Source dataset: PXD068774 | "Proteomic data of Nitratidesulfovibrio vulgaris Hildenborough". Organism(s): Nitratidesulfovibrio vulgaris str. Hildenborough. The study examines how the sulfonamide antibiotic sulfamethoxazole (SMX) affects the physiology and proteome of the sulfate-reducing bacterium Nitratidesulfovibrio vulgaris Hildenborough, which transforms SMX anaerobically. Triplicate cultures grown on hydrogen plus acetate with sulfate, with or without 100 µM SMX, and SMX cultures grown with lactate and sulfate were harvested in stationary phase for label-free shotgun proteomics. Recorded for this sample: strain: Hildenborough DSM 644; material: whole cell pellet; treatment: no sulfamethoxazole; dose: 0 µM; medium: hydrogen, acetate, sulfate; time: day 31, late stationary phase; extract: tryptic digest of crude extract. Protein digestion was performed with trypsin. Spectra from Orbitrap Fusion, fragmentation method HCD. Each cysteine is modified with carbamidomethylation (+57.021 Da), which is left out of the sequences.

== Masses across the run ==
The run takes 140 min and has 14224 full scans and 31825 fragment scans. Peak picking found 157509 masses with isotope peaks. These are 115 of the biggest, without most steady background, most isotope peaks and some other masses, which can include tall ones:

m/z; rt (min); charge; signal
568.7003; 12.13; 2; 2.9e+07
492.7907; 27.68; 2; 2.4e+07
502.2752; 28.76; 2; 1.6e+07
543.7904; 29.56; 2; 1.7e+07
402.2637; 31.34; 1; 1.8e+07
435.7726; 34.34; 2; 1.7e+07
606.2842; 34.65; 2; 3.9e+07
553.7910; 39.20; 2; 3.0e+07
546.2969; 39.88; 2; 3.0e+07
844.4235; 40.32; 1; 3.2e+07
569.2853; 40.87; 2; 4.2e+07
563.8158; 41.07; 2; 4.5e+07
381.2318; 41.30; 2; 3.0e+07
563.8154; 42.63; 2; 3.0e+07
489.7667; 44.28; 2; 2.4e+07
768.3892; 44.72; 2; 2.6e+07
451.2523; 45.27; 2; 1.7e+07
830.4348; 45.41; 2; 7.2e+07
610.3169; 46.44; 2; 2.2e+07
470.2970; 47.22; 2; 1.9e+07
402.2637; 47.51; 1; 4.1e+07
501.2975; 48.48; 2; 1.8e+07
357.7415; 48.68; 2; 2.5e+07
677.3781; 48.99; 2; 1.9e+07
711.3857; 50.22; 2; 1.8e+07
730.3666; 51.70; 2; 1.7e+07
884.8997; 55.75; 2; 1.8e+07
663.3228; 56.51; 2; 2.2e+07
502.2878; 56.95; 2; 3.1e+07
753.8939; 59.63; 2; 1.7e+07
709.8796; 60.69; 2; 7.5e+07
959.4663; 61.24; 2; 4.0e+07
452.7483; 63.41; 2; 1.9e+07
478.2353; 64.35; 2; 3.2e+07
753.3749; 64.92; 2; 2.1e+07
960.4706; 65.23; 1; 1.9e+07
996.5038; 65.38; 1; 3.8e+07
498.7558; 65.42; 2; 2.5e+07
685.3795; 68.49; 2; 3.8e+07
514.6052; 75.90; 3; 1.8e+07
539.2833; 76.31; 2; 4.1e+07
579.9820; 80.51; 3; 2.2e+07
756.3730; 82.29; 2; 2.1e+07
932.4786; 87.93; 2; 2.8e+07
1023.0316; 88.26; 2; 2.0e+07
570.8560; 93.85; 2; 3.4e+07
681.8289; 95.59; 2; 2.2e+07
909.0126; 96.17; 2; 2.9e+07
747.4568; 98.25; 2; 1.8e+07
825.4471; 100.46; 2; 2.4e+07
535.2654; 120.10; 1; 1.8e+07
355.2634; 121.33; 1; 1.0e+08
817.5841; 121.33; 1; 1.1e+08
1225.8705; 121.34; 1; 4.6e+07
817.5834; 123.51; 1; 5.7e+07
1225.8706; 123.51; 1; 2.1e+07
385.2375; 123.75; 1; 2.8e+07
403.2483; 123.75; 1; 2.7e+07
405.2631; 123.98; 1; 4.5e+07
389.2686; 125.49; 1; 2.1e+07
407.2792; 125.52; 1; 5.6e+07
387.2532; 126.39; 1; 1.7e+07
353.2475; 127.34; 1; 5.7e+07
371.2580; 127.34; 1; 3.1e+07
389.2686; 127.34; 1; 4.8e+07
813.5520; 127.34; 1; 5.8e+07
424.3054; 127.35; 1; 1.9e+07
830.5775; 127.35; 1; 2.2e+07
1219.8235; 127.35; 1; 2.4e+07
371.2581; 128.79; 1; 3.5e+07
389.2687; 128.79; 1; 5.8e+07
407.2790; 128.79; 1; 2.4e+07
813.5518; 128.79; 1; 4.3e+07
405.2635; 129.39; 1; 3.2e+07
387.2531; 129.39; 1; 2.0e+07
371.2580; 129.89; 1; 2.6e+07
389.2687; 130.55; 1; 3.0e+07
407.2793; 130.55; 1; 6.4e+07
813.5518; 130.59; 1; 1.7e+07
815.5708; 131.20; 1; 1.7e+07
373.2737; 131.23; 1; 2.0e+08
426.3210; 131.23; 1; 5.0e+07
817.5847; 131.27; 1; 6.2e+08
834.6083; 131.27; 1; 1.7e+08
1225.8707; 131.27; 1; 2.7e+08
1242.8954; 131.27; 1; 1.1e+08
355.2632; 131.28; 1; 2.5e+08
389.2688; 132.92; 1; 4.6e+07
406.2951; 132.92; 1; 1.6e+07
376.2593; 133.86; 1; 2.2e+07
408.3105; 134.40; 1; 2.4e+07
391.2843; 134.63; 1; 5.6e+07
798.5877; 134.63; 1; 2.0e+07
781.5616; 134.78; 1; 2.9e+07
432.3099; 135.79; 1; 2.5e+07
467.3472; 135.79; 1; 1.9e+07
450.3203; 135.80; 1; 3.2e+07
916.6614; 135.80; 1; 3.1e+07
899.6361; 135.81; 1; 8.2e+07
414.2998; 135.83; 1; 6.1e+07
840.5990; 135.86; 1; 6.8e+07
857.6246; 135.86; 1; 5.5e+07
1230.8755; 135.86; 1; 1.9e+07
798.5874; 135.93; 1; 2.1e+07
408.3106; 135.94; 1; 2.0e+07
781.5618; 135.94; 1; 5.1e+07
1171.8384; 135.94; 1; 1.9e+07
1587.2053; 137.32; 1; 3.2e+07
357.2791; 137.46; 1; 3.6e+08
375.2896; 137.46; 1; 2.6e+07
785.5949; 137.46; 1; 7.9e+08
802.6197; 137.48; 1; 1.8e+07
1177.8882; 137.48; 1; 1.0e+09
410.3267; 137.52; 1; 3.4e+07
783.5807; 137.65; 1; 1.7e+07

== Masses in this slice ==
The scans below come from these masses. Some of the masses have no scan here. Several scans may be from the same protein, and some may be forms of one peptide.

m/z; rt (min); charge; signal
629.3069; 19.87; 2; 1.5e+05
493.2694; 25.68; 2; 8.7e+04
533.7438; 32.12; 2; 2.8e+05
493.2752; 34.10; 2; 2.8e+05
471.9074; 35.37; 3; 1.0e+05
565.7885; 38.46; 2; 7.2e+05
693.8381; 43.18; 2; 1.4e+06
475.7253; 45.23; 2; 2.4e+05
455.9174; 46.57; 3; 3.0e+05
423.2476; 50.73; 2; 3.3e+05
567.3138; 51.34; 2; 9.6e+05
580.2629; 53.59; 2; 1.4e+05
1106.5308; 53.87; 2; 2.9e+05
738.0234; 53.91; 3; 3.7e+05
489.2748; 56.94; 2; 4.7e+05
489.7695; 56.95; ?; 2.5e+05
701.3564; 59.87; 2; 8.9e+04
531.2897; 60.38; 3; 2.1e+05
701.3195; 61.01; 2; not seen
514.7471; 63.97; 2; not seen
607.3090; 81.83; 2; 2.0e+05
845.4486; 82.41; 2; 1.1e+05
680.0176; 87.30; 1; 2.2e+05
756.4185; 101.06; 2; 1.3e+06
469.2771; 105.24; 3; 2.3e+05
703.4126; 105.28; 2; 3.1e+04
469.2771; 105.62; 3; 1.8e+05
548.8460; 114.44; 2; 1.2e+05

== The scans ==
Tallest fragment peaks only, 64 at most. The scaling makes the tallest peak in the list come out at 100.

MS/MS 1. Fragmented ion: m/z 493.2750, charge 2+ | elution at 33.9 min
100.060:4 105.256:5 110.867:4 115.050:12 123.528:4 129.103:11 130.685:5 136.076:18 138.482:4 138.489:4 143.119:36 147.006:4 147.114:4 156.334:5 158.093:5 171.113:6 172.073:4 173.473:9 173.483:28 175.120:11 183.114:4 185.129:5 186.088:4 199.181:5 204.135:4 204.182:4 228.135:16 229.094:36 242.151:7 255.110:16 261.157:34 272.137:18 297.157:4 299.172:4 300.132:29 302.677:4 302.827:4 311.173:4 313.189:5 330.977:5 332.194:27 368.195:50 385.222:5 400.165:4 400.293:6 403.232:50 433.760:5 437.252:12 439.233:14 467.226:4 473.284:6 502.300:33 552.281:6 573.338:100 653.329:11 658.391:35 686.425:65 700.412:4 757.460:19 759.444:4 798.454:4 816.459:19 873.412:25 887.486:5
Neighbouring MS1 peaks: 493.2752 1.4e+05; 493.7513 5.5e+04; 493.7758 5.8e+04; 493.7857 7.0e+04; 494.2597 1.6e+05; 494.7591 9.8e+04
Proposed peptides:
  GGNALAVAAGGK [0.99]
Protein: Glycine--tRNA ligase beta subunit (glyS, Q72AU3)
Peaks accounted for:
147.114: y1
204.135: y2
261.157: y3
332.194: y4
403.232: y5
502.300: y6
573.338: y7
686.425: y8
757.460: y9
115.050: b2
229.094: b3
300.132: b4
129.103: y1-H2O
467.226: b6-NH3
272.137: a4
143.119: int. AV-CO
158.093: int. NA-CO
171.113: int. AV
172.073: int. GN
185.129: int. AL
186.088: int. NA
242.151: int. AVA
299.172: int. NAL
313.189: int. AVAA

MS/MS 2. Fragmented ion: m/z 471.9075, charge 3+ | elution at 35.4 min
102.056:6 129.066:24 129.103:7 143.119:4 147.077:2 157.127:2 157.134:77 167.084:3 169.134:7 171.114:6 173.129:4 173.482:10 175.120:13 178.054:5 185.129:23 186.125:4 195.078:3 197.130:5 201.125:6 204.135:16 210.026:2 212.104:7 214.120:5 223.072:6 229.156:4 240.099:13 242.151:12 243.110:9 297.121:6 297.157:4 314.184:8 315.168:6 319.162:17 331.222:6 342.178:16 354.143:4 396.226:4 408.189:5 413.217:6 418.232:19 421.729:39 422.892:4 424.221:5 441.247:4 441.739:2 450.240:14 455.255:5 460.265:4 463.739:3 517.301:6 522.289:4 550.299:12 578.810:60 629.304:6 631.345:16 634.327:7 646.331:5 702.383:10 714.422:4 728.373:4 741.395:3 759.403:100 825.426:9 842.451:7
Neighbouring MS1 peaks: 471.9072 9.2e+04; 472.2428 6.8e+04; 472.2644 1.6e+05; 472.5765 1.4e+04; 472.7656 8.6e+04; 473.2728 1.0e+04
Proposed peptides:
  EQGGVTPVGEERR [0.99]
Protein: Glycine--tRNA ligase beta subunit (glyS, Q72AU3)
Peaks accounted for:
175.120: y1
331.222: y2
460.265: y3
646.331: y5
842.451: y7
421.729: y7(2+)
550.299: y10(2+)
578.810: y11(2+)
629.304: y5-NH3
728.373: y6-NH3
413.217: y7-NH3(2+)
463.739: y8-NH3(2+)
634.327: y12-NH3(2+)
240.099: b2-H2O
297.121: b3-H2O
354.143: b4-H2O
102.056: a1
214.120: int. GGV
243.110: int. QGG
315.168: int. GGVT
342.178: int. QGGV

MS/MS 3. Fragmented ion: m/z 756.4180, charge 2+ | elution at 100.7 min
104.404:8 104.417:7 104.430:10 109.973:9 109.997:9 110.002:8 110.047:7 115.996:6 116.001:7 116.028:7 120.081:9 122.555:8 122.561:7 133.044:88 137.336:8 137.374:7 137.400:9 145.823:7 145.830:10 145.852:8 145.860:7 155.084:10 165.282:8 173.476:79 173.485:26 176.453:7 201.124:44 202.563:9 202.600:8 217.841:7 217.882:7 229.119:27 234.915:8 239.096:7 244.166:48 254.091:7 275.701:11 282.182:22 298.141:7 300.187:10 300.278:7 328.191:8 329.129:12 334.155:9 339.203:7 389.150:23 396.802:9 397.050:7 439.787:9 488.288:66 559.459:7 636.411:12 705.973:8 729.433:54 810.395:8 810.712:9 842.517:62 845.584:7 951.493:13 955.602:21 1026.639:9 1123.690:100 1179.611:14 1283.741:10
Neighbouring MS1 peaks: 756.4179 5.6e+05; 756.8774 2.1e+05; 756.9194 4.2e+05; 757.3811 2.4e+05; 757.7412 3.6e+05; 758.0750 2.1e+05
Proposed peptides:
  DICPAIIGALPFPK [0.99]
Protein: Glycine--tRNA ligase beta subunit (glyS, Q72AU3)
Peaks accounted for:
244.166: y2
488.288: y4
729.433: y7
842.517: y8
955.602: y9
1026.639: y10
1123.690: y11
229.119: b2
389.150: b3
201.124: a2
282.182: int. PAI
329.129: int. CPA
339.203: int. GALP
120.081: immonium F
133.044: immonium C(cam)

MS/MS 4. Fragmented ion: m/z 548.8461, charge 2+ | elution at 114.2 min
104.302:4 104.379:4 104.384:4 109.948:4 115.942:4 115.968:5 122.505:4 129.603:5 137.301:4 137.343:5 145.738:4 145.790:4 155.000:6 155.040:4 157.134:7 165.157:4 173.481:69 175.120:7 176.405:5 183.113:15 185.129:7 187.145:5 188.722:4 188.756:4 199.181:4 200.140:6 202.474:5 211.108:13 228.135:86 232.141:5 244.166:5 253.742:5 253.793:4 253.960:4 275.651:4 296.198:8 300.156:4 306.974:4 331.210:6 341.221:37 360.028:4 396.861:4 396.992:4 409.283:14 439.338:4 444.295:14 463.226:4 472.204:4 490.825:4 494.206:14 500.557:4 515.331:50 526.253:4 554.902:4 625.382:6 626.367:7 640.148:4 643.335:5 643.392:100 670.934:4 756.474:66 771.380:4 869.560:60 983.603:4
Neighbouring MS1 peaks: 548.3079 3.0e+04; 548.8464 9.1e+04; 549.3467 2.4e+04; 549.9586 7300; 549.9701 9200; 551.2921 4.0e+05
Proposed peptides:
  LNLLQALVGR [0.99]
Protein: Glycine--tRNA ligase beta subunit (glyS, Q72AU3)
Peaks accounted for:
175.120: y1
232.141: y2
331.210: y3
444.295: y4
515.331: y5
643.392: y6
756.474: y7
869.560: y8
983.603: y9
228.135: b2
341.221: b3
626.367: y6-NH3
211.108: b2-NH3
200.140: a2
157.134: int. AL-CO
185.129: int. AL

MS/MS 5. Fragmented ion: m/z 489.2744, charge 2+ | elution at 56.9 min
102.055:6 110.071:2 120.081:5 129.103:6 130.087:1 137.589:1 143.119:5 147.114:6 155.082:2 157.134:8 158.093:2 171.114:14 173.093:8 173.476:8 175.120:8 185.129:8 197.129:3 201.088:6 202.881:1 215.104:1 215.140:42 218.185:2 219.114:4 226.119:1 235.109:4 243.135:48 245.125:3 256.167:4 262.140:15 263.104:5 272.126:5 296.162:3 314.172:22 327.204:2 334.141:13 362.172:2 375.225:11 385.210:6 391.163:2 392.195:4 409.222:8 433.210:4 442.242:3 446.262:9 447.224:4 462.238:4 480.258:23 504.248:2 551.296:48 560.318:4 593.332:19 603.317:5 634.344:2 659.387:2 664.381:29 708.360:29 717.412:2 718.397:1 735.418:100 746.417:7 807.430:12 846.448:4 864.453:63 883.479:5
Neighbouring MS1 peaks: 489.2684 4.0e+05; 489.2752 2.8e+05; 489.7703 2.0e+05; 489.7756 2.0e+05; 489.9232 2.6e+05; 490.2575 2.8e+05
Proposed peptides:
  LEALAAFSR [0.99]
Protein: Glycine--tRNA ligase beta subunit (glyS, Q72AU3)
Peaks accounted for:
175.120: y1
409.222: y3
480.258: y4
551.296: y5
664.381: y6
735.418: y7
864.453: y8
243.135: b2
314.172: b3
158.093: y1-NH3
245.125: y2-NH3
392.195: y3-NH3
717.412: y7-H2O
718.397: y7-NH3
846.448: y8-H2O
296.162: b3-H2O
215.140: a2
157.134: int. AL-CO
173.093: int. EA-CO
185.129: int. AL
201.088: int. EA
219.114: int. AF
235.109: int. FS
256.167: int. ALA
327.204: int. ALAA
102.055: immonium E
120.081: immonium F
Probably co-isolated: LGVDFAIDK, charge 2, m/z 489.27; its peaks: y1 147.114, b2 171.114, y2 262.140, y3 375.225, b4 385.210, y4 446.262, y5 593.332, b6 603.317, y6 708.360, y7 807.430

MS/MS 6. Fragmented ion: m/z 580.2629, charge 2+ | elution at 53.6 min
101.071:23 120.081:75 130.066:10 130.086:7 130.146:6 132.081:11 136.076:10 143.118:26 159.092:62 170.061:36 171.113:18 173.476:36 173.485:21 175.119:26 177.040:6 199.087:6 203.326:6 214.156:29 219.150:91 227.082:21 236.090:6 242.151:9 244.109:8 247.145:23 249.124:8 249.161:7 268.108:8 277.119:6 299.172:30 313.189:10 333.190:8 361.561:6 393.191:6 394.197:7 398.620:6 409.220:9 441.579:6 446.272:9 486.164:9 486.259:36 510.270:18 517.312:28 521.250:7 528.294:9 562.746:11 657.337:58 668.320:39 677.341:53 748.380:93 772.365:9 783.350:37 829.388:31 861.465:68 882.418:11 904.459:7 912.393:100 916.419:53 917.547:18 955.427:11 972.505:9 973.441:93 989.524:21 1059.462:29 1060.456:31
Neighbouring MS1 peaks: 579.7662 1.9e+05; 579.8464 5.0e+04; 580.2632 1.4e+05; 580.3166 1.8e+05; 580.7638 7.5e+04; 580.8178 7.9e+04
Proposed peptides:
  WGSGDFTYAR [0.99]
Protein: Glycine--tRNA ligase beta subunit (glyS, Q72AU3)
Peaks accounted for:
175.119: y1
409.220: y3
510.270: y4
657.337: y5
772.365: y6
829.388: y7
916.419: y8
973.441: y9
244.109: b2
955.427: y9-H2O
120.081: immonium F
136.076: immonium Y
159.092: immonium W

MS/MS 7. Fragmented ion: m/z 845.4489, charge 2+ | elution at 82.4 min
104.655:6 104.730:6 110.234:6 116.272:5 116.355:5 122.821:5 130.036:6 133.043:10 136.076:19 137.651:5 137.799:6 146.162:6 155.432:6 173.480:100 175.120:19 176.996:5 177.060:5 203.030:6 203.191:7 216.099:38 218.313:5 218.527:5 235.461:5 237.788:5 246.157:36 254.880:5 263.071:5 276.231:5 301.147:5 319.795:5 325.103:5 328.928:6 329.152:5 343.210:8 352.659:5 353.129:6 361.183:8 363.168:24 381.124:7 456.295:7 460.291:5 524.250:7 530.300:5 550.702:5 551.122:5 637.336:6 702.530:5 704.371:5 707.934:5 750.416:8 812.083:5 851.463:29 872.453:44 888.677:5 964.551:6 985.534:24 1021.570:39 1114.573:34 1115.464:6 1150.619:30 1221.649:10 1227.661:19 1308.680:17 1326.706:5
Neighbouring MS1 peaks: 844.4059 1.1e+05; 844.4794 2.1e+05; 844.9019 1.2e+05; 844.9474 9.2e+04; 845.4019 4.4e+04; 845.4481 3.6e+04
Proposed peptides:
  SQFVLEIGTEELPAR isolated at M+1 [0.99]
Protein: Glycine--tRNA ligase beta subunit (glyS, Q72AU3)
Peaks accounted for:
175.120: y1
246.157: y2
343.210: y3
456.295: y4
872.453: y8
985.534: y9
1114.573: y10
1227.661: y11
216.099: b2
363.168: b3

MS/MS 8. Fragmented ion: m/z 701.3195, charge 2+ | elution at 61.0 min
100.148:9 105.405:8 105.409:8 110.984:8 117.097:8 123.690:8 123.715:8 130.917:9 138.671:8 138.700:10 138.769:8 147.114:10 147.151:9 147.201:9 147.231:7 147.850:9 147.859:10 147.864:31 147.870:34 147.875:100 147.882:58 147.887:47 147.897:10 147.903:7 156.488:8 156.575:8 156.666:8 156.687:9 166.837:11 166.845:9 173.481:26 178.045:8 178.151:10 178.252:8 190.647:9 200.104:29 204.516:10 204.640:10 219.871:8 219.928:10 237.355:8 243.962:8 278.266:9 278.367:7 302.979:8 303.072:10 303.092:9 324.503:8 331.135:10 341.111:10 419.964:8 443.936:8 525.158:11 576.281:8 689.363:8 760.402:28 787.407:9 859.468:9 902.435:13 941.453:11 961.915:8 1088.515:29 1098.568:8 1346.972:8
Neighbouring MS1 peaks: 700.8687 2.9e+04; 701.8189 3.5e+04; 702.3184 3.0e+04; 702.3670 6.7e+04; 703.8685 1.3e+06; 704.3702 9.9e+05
Proposed peptides:
  [Gln->pyro-Glu]-QGGDSDVALDGAWK [0.90]
Protein: Glycine--tRNA ligase beta subunit (glyS, Q72AU3)
Peaks accounted for:
147.114: y1
576.281: y5
689.363: y6
760.402: y7
859.468: y8
341.111: b4
525.158: b6-H2O
Probably co-isolated: GAAIWDEQGNALR, charge 2, m/z 700.85; its peaks: b3 200.104, y7 787.407, y8 902.435, y9 1088.515

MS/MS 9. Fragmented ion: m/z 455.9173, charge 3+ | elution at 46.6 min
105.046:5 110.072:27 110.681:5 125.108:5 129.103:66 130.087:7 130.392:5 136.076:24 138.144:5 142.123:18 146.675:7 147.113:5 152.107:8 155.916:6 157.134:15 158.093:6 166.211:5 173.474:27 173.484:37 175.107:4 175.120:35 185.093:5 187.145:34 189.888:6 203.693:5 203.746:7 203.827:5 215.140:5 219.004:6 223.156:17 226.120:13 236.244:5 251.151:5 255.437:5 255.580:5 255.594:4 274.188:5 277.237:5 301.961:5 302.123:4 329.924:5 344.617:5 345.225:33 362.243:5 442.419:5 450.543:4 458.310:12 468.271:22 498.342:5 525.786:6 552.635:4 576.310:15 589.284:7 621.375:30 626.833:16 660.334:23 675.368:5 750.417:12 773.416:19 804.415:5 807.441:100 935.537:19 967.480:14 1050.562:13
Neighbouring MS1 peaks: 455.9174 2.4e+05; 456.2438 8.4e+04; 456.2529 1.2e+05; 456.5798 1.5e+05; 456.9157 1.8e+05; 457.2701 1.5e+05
Proposed peptides:
  LTTDKGEYIAVR [0.99]
Protein: Glycine--tRNA ligase beta subunit (glyS, Q72AU3)
Peaks accounted for:
175.120: y1
274.188: y2
345.225: y3
458.310: y4
621.375: y5
750.417: y6
807.441: y7
935.537: y8
468.271: y8(2+)
1050.562: y9
525.786: y9(2+)
576.310: y10(2+)
626.833: y11(2+)
215.140: b2
158.093: y1-NH3
187.145: a2
136.076: immonium Y

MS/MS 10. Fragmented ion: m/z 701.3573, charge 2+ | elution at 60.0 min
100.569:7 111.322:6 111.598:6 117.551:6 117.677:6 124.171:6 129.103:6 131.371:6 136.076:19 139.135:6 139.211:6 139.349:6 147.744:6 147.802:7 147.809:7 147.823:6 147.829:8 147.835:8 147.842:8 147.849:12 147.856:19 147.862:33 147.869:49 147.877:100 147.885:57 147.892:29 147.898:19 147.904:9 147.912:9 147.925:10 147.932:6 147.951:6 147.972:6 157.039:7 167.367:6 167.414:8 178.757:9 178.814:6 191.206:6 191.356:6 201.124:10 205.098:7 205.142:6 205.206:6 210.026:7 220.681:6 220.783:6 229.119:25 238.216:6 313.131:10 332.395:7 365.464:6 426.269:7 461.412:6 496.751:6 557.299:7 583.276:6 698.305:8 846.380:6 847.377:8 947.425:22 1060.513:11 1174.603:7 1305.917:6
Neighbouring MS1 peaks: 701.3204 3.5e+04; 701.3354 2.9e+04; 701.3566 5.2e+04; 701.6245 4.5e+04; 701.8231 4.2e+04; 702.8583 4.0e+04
Proposed peptides:
  EVLLTSMESHQK [0.90]
Protein: Glycine--tRNA ligase beta subunit (glyS, Q72AU3)
Peaks accounted for:
846.380: y7
947.425: y8
1060.513: y9
229.119: b2
129.103: y1-H2O
201.124: a2

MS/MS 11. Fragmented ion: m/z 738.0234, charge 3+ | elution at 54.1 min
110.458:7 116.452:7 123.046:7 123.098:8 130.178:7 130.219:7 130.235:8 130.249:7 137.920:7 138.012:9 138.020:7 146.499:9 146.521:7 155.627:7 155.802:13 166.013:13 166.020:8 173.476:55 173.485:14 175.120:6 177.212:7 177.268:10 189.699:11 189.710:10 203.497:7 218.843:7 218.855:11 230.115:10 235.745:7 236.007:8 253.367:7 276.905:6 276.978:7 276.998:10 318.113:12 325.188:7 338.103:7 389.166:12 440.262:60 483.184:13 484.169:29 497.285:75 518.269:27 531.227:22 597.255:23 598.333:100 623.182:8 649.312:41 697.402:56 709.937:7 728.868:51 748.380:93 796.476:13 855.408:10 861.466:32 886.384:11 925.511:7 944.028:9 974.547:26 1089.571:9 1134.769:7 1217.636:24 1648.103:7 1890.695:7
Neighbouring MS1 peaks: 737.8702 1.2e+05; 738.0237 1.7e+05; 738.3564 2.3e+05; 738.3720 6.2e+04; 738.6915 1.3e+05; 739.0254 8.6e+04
Proposed peptides:
  MDAVNPVQSESEEVVTGPPAR [0.99]
Protein: Glycine--tRNA ligase beta subunit (glyS, Q72AU3)
Peaks accounted for:
175.120: y1
440.262: y4
497.285: y5
598.333: y6
697.402: y7
796.476: y8
925.511: y9
318.113: b3
531.227: b5
855.408: b8
325.188: int. PVQ

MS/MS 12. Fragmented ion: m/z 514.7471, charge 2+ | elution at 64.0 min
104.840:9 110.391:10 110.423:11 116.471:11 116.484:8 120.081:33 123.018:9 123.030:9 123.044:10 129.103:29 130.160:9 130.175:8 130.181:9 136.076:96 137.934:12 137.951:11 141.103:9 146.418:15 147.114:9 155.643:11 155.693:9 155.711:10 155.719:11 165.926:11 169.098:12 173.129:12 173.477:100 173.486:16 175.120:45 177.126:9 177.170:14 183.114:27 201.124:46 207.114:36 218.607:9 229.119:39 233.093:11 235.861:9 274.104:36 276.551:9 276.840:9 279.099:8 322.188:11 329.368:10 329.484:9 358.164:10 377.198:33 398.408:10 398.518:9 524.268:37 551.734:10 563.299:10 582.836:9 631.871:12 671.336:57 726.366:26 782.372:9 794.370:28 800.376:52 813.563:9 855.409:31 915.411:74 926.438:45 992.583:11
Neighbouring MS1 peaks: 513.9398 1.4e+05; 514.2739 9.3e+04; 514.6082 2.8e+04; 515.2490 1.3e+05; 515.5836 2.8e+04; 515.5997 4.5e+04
Proposed peptides:
  LDEFFMAR [0.99]
Protein: Glycine--tRNA ligase beta subunit (glyS, Q72AU3)
Peaks accounted for:
175.120: y1
377.198: y3
524.268: y4
671.336: y5
800.376: y6
915.411: y7
229.119: b2
358.164: b3
782.372: y6-H2O
201.124: a2
120.081: immonium F
Probably co-isolated: ISGEVMAEYMEKR, charge 3, m/z 514.91; its peaks: y4 563.299, y5 726.366, y6 855.409, y7 926.438

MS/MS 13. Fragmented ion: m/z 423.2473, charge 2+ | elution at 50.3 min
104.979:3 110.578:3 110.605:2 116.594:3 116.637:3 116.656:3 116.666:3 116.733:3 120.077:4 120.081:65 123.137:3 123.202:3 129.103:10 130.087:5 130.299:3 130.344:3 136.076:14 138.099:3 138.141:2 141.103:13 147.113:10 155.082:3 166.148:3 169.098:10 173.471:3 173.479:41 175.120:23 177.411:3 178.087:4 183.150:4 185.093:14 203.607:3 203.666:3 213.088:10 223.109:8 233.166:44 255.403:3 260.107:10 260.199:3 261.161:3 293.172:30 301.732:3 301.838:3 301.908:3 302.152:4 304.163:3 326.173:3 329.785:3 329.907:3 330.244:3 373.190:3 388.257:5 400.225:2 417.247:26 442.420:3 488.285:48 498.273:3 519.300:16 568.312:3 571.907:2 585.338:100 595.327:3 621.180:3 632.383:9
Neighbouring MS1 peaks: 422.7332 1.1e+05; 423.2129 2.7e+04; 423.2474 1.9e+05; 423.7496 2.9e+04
Proposed peptides:
  FLPALER [0.98]
Protein: Glycine--tRNA ligase beta subunit (glyS, Q72AU3)
Peaks accounted for:
175.120: y1
304.163: y2
417.247: y3
488.285: y4
585.338: y5
293.172: y5(2+)
261.161: b2
400.225: y3-NH3
568.312: y5-NH3
233.166: a2
141.103: int. PA-CO
169.098: int. PA
120.081: immonium F

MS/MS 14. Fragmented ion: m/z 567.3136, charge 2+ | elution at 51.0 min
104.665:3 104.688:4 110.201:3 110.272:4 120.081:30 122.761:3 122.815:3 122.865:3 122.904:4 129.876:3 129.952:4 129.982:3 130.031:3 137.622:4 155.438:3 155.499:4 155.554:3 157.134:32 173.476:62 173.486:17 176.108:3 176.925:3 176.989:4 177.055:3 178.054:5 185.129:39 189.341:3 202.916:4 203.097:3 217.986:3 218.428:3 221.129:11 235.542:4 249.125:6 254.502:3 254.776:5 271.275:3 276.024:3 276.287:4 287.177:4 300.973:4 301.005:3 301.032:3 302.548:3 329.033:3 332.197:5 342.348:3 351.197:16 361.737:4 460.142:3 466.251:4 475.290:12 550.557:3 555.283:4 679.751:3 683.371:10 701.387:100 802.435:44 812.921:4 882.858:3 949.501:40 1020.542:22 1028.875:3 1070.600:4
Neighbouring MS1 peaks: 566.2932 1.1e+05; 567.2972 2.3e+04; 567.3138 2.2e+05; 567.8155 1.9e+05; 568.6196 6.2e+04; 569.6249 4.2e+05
Proposed peptides:
  IAFTPEGGLTK [0.99]
Protein: Glycine--tRNA ligase beta subunit (glyS, Q72AU3)
Peaks accounted for:
475.290: y5
701.387: y7
351.197: y7(2+)
802.435: y8
949.501: y9
1020.542: y10
185.129: b2
332.197: b3
683.371: y7-H2O
466.251: y9-H2O(2+)
157.134: a2
221.129: int. FT-CO
249.125: int. FT
555.283: int. PEGGLT
120.081: immonium F

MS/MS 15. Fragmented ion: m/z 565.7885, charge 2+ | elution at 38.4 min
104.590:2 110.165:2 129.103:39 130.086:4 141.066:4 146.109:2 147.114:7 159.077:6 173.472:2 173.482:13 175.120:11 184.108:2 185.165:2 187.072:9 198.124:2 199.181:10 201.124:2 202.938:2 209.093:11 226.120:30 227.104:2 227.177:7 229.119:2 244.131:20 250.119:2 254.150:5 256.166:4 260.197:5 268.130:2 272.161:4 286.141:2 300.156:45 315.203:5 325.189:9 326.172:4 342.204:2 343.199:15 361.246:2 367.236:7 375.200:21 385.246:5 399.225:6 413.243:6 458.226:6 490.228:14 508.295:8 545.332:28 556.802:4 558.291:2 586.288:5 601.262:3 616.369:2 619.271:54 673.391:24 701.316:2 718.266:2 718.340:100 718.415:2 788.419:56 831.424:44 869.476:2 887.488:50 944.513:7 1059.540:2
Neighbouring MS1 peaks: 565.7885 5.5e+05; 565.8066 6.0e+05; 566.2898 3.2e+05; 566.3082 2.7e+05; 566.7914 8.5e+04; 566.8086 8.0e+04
Proposed peptides:
  ADLLVEDAER [0.99]
Protein: Glycine--tRNA ligase beta subunit (glyS, Q72AU3)
Peaks accounted for:
175.120: y1
375.200: y3
490.228: y4
619.271: y5
718.340: y6
831.424: y7
944.513: y8
1059.540: y9
187.072: b2
300.156: b3
413.243: b4
601.262: y5-H2O
701.316: y6-NH3
159.077: a2
272.161: a3
385.246: a4
199.181: int. LL-CO
201.124: int. DL-CO
227.177: int. LL
229.119: int. DL
342.204: int. DLL
Probably co-isolated: DKVDGAPSTLK, charge 2, m/z 565.81; its peaks: y1 147.114, b2 244.131, y2 260.197, b3 343.199, y3 361.246, b4 458.226, y5 545.332, b6 586.288, y6 616.369, y7 673.391, y8 788.419, y9 887.488

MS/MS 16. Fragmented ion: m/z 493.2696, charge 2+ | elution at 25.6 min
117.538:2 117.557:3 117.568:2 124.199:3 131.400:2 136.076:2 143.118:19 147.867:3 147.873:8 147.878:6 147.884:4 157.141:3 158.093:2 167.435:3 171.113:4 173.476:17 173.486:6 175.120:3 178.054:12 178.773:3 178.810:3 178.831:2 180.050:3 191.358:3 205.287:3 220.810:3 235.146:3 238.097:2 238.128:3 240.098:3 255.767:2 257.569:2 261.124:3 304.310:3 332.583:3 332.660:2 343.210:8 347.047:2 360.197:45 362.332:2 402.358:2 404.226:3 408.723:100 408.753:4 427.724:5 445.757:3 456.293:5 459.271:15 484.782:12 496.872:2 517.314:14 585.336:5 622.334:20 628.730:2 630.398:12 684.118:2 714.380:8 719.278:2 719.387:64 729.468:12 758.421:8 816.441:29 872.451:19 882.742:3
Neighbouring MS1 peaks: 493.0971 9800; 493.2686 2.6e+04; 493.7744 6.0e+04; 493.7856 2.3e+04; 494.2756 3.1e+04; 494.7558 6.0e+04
Proposed peptides:
  IGTEELPAR [0.90]
Protein: Glycine--tRNA ligase beta subunit (glyS, Q72AU3)
Peaks accounted for:
175.120: y1
343.210: y3
456.293: y4
585.336: y5
714.380: y6
872.451: y8
171.113: b2
158.093: y1-NH3
427.724: y8-H2O(2+)
143.118: a2

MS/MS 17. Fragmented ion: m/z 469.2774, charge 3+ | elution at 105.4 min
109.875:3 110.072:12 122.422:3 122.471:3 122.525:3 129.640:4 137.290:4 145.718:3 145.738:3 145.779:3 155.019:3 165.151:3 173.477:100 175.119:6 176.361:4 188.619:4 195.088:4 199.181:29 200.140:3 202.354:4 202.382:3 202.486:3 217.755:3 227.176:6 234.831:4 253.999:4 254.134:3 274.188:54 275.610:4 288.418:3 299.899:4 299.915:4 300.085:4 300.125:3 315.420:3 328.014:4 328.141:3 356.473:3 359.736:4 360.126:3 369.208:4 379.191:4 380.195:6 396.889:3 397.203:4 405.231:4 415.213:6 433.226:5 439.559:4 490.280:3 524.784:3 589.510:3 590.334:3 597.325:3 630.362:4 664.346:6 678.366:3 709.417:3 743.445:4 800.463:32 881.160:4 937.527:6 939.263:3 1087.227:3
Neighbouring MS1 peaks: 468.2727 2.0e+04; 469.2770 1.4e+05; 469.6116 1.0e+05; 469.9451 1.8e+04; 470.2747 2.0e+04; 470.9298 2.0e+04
Proposed peptides:
  IILEHGLQLDVR [0.99]
Protein: Glycine--tRNA ligase beta subunit (glyS, Q72AU3)
Peaks accounted for:
175.119: y1
274.188: y2
630.362: y5
743.445: y6
800.463: y7
937.527: y8
590.334: y10(2+)
227.176: b2
524.784: y9-H2O(2+)
199.181: a2
380.195: int. LEH
110.072: immonium H

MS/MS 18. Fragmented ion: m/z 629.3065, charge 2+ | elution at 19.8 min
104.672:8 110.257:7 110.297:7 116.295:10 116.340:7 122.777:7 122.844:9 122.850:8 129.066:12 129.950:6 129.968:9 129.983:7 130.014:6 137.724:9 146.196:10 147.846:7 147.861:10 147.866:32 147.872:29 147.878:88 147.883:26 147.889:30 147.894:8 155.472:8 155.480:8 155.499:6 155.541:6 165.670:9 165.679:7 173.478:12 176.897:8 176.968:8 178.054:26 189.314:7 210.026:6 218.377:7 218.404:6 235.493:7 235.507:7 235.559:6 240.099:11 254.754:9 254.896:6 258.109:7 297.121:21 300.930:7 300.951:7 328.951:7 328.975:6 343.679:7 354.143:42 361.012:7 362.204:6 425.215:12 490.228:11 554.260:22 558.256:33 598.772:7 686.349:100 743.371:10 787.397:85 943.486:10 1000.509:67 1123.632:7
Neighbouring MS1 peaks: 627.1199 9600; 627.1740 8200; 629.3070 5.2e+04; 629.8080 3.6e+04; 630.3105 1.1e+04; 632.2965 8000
Against scan 2, the neutral mass is about 156.10 Da lighter. Moved by the same mass, divided by the ion's charge: that scan's y5 to 490.228 (y4 here), y7 to 686.349 (y6 here), y7(2+) to 343.679 (y6(2+) here).
Proposed peptides:
  EQGGVTPVGEER [0.90]
Protein: Glycine--tRNA ligase beta subunit (glyS, Q72AU3)
Peaks accounted for:
490.228: y4
686.349: y6
343.679: y6(2+)
787.397: y7
943.486: y9
1000.509: y10
258.109: b2
240.099: b2-H2O
297.121: b3-H2O
354.143: b4-H2O
554.260: b6-H2O

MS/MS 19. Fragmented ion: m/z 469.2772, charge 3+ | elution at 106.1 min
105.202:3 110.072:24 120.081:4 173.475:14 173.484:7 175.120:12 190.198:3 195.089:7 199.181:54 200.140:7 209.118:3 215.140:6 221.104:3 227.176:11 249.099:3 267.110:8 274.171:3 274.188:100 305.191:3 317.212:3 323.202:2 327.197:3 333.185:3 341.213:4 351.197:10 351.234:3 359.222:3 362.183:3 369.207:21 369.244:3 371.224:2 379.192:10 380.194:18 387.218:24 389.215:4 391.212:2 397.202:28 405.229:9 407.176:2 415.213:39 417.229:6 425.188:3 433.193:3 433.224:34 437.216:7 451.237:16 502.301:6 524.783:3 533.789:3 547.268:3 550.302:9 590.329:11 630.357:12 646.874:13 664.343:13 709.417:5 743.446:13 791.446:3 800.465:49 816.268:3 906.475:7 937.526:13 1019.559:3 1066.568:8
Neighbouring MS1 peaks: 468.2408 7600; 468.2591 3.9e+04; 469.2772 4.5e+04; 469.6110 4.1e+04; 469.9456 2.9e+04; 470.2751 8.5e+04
Same precursor as scan 17. Recurring here: scan 17's b2, y1, y2, y5, y6, y7, y8 and y10(2+).
Proposed peptides:
  IILEHGLQLDVR [0.99]
Protein: Glycine--tRNA ligase beta subunit (glyS, Q72AU3)
Peaks accounted for:
175.120: y1
274.188: y2
389.215: y3
502.301: y4
630.357: y5
743.446: y6
800.465: y7
937.526: y8
1066.568: y9
533.789: y9(2+)
590.329: y10(2+)
646.874: y11(2+)
227.176: b2
524.783: y9-H2O(2+)
199.181: a2
195.089: int. HG
249.099: int. EH-H2O
267.110: int. EH
362.183: int. LEH-H2O
380.194: int. LEH
437.216: int. LEHG
110.072: immonium H

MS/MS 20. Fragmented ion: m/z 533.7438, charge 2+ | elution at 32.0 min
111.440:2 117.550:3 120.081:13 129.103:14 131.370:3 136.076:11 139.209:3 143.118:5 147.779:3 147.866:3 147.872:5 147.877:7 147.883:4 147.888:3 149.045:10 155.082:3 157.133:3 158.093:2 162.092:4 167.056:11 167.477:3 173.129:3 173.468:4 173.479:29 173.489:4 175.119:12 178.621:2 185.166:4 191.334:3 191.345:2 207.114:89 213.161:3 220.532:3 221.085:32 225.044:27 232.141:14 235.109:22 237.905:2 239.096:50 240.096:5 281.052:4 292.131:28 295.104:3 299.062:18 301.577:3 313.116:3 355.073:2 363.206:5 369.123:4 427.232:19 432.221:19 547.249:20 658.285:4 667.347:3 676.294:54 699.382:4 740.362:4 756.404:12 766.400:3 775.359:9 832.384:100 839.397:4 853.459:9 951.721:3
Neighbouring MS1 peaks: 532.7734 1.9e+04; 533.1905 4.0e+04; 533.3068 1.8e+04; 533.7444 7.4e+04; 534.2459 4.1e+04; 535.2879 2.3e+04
Proposed peptides:
  SFGVEDAEGR [0.99]
Protein: Glycine--tRNA ligase beta subunit (glyS, Q72AU3)
Peaks accounted for:
175.119: y1
232.141: y2
432.221: y4
547.249: y5
676.294: y6
775.359: y7
832.384: y8
235.109: b2
292.131: b3
158.093: y1-NH3
658.285: y6-H2O
207.114: a2
120.081: immonium F

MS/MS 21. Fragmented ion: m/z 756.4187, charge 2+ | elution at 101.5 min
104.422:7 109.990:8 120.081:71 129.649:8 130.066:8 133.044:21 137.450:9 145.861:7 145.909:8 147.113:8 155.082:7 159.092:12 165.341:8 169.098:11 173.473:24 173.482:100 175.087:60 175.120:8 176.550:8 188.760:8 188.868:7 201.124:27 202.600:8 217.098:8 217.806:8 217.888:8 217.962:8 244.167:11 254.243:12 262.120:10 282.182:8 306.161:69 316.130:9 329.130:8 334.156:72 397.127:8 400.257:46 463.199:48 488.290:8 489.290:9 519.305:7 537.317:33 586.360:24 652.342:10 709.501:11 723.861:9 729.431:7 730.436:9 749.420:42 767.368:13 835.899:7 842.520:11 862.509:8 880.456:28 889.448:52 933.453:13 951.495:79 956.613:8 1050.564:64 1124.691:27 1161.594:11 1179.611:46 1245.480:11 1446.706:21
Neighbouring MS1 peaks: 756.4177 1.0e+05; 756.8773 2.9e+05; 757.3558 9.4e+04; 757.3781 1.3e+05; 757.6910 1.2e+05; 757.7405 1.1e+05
The same precursor as scan 3. Shared peaks include that scan's y2, y4, y7 and y8.
Proposed peptides:
  DICPAIIGALPFPK [0.90]
Protein: Glycine--tRNA ligase beta subunit (glyS, Q72AU3)
Peaks accounted for:
147.113: y1
244.167: y2
488.290: y4
729.431: y7
842.520: y8
201.124: a2
120.081: immonium F
133.044: immonium C(cam)
Probably co-isolated: FWEVALDDHPGVK, charge 2, m/z 756.88; its peaks: b2 334.156, y4 400.257, b3 463.199, y5 537.317, y6 652.342, y7 767.368, y8 880.456, y9 951.495, y10 1050.564, y11 1179.611

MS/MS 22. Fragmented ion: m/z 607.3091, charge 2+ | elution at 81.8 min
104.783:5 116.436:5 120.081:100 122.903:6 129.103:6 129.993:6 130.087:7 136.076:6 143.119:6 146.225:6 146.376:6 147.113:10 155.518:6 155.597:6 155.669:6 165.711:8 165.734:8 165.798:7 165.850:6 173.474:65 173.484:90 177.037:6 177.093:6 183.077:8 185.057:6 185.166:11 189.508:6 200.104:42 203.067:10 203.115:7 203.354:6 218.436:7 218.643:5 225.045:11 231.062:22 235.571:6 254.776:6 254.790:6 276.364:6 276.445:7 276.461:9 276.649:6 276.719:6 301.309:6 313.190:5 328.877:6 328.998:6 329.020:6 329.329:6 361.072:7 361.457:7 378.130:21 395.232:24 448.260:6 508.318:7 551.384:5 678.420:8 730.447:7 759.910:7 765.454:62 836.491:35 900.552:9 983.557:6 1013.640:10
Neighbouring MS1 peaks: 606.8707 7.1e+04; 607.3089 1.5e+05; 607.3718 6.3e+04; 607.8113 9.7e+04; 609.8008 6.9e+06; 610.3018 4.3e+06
Proposed peptides:
  DDFASAVLTFK [0.99]
Protein: Glycine--tRNA ligase beta subunit (glyS, Q72AU3)
Peaks accounted for:
147.113: y1
395.232: y3
508.318: y4
678.420: y6
765.454: y7
836.491: y8
983.557: y9
231.062: b2
378.130: b3
129.103: y1-H2O
130.087: y1-NH3
203.067: a2
120.081: immonium F
Probably co-isolated: AQLGILKDNIK, charge 2, m/z 606.87; its peaks: b2 200.104, b3 313.190, y6 730.447, y8 900.552, y9 1013.640

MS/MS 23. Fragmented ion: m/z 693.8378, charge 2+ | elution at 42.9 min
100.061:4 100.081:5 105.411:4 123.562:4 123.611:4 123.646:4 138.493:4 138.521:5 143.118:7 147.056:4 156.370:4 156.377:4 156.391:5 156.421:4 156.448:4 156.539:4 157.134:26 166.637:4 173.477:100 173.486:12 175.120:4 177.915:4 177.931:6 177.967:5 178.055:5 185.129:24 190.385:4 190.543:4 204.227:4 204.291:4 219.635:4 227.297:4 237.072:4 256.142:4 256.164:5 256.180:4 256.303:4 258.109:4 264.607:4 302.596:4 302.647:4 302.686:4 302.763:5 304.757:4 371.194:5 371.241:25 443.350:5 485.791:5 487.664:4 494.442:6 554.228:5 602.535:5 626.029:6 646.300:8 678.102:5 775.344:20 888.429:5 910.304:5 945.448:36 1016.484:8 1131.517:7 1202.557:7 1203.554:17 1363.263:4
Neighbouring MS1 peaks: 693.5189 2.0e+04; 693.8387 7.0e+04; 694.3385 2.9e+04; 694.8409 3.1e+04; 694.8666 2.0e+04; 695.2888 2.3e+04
Proposed peptides:
  ALADAGIECDPVR [0.99]
Protein: Glycine--tRNA ligase beta subunit (glyS, Q72AU3)
Peaks accounted for:
175.120: y1
371.241: y3
646.300: y5
775.344: y6
888.429: y7
945.448: y8
1016.484: y9
1131.517: y10
1202.557: y11
185.129: b2
256.164: b3
371.194: b4
256.180: y2-H2O
157.134: a2
258.109: int. ADA

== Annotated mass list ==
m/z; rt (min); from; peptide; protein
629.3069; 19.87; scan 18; EQGGVTPVGEER; glyS
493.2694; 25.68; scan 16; IGTEELPAR; glyS
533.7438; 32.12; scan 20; SFGVEDAEGR; glyS
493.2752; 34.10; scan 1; GGNALAVAAGGK; glyS
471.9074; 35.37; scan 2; EQGGVTPVGEERR; glyS
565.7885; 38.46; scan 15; ADLLVEDAER; glyS
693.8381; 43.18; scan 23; ALADAGIECDPVR; glyS
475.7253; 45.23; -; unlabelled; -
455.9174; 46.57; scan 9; LTTDKGEYIAVR; glyS
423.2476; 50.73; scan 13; FLPALER; glyS
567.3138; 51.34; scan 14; IAFTPEGGLTK; glyS
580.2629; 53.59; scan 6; WGSGDFTYAR; glyS
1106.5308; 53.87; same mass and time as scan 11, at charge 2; MDAVNPVQSESEEVVTGPPAR; glyS
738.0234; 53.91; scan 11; MDAVNPVQSESEEVVTGPPAR; glyS
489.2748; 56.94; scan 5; LEALAAFSR; glyS
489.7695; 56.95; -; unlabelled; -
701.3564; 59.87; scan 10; EVLLTSMESHQK; glyS
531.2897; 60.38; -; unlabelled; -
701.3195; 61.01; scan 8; [Gln->pyro-Glu]-QGGDSDVALDGAWK; glyS
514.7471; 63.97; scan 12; LDEFFMAR; glyS
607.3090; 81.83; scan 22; DDFASAVLTFK; glyS
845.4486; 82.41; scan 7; SQFVLEIGTEELPAR isolated at M+1; glyS
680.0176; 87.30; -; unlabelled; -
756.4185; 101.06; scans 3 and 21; DICPAIIGALPFPK; glyS
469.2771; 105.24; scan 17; IILEHGLQLDVR; glyS
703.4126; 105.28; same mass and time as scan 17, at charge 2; IILEHGLQLDVR; glyS
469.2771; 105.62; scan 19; IILEHGLQLDVR; glyS
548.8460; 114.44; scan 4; LNLLQALVGR; glyS

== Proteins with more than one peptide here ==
- Scans 1, 2, 3, 4, 5, 6, 7, 8, 9, 10, 11, 12, 13, 14, 15, 16, 17, 18, 19, 20, 21, 22 and 23: 21 peptides of Glycine--tRNA ligase beta subunit (glyS, Q72AU3). These scans cover residues 2-23, 32-44, 56-87, 106-117, 131-144, 148-157, 209-221, 227-238, 273-294, 489-500, 526-533, 566-574, 576-586, 595-618 and 675-684 of its 696 residues.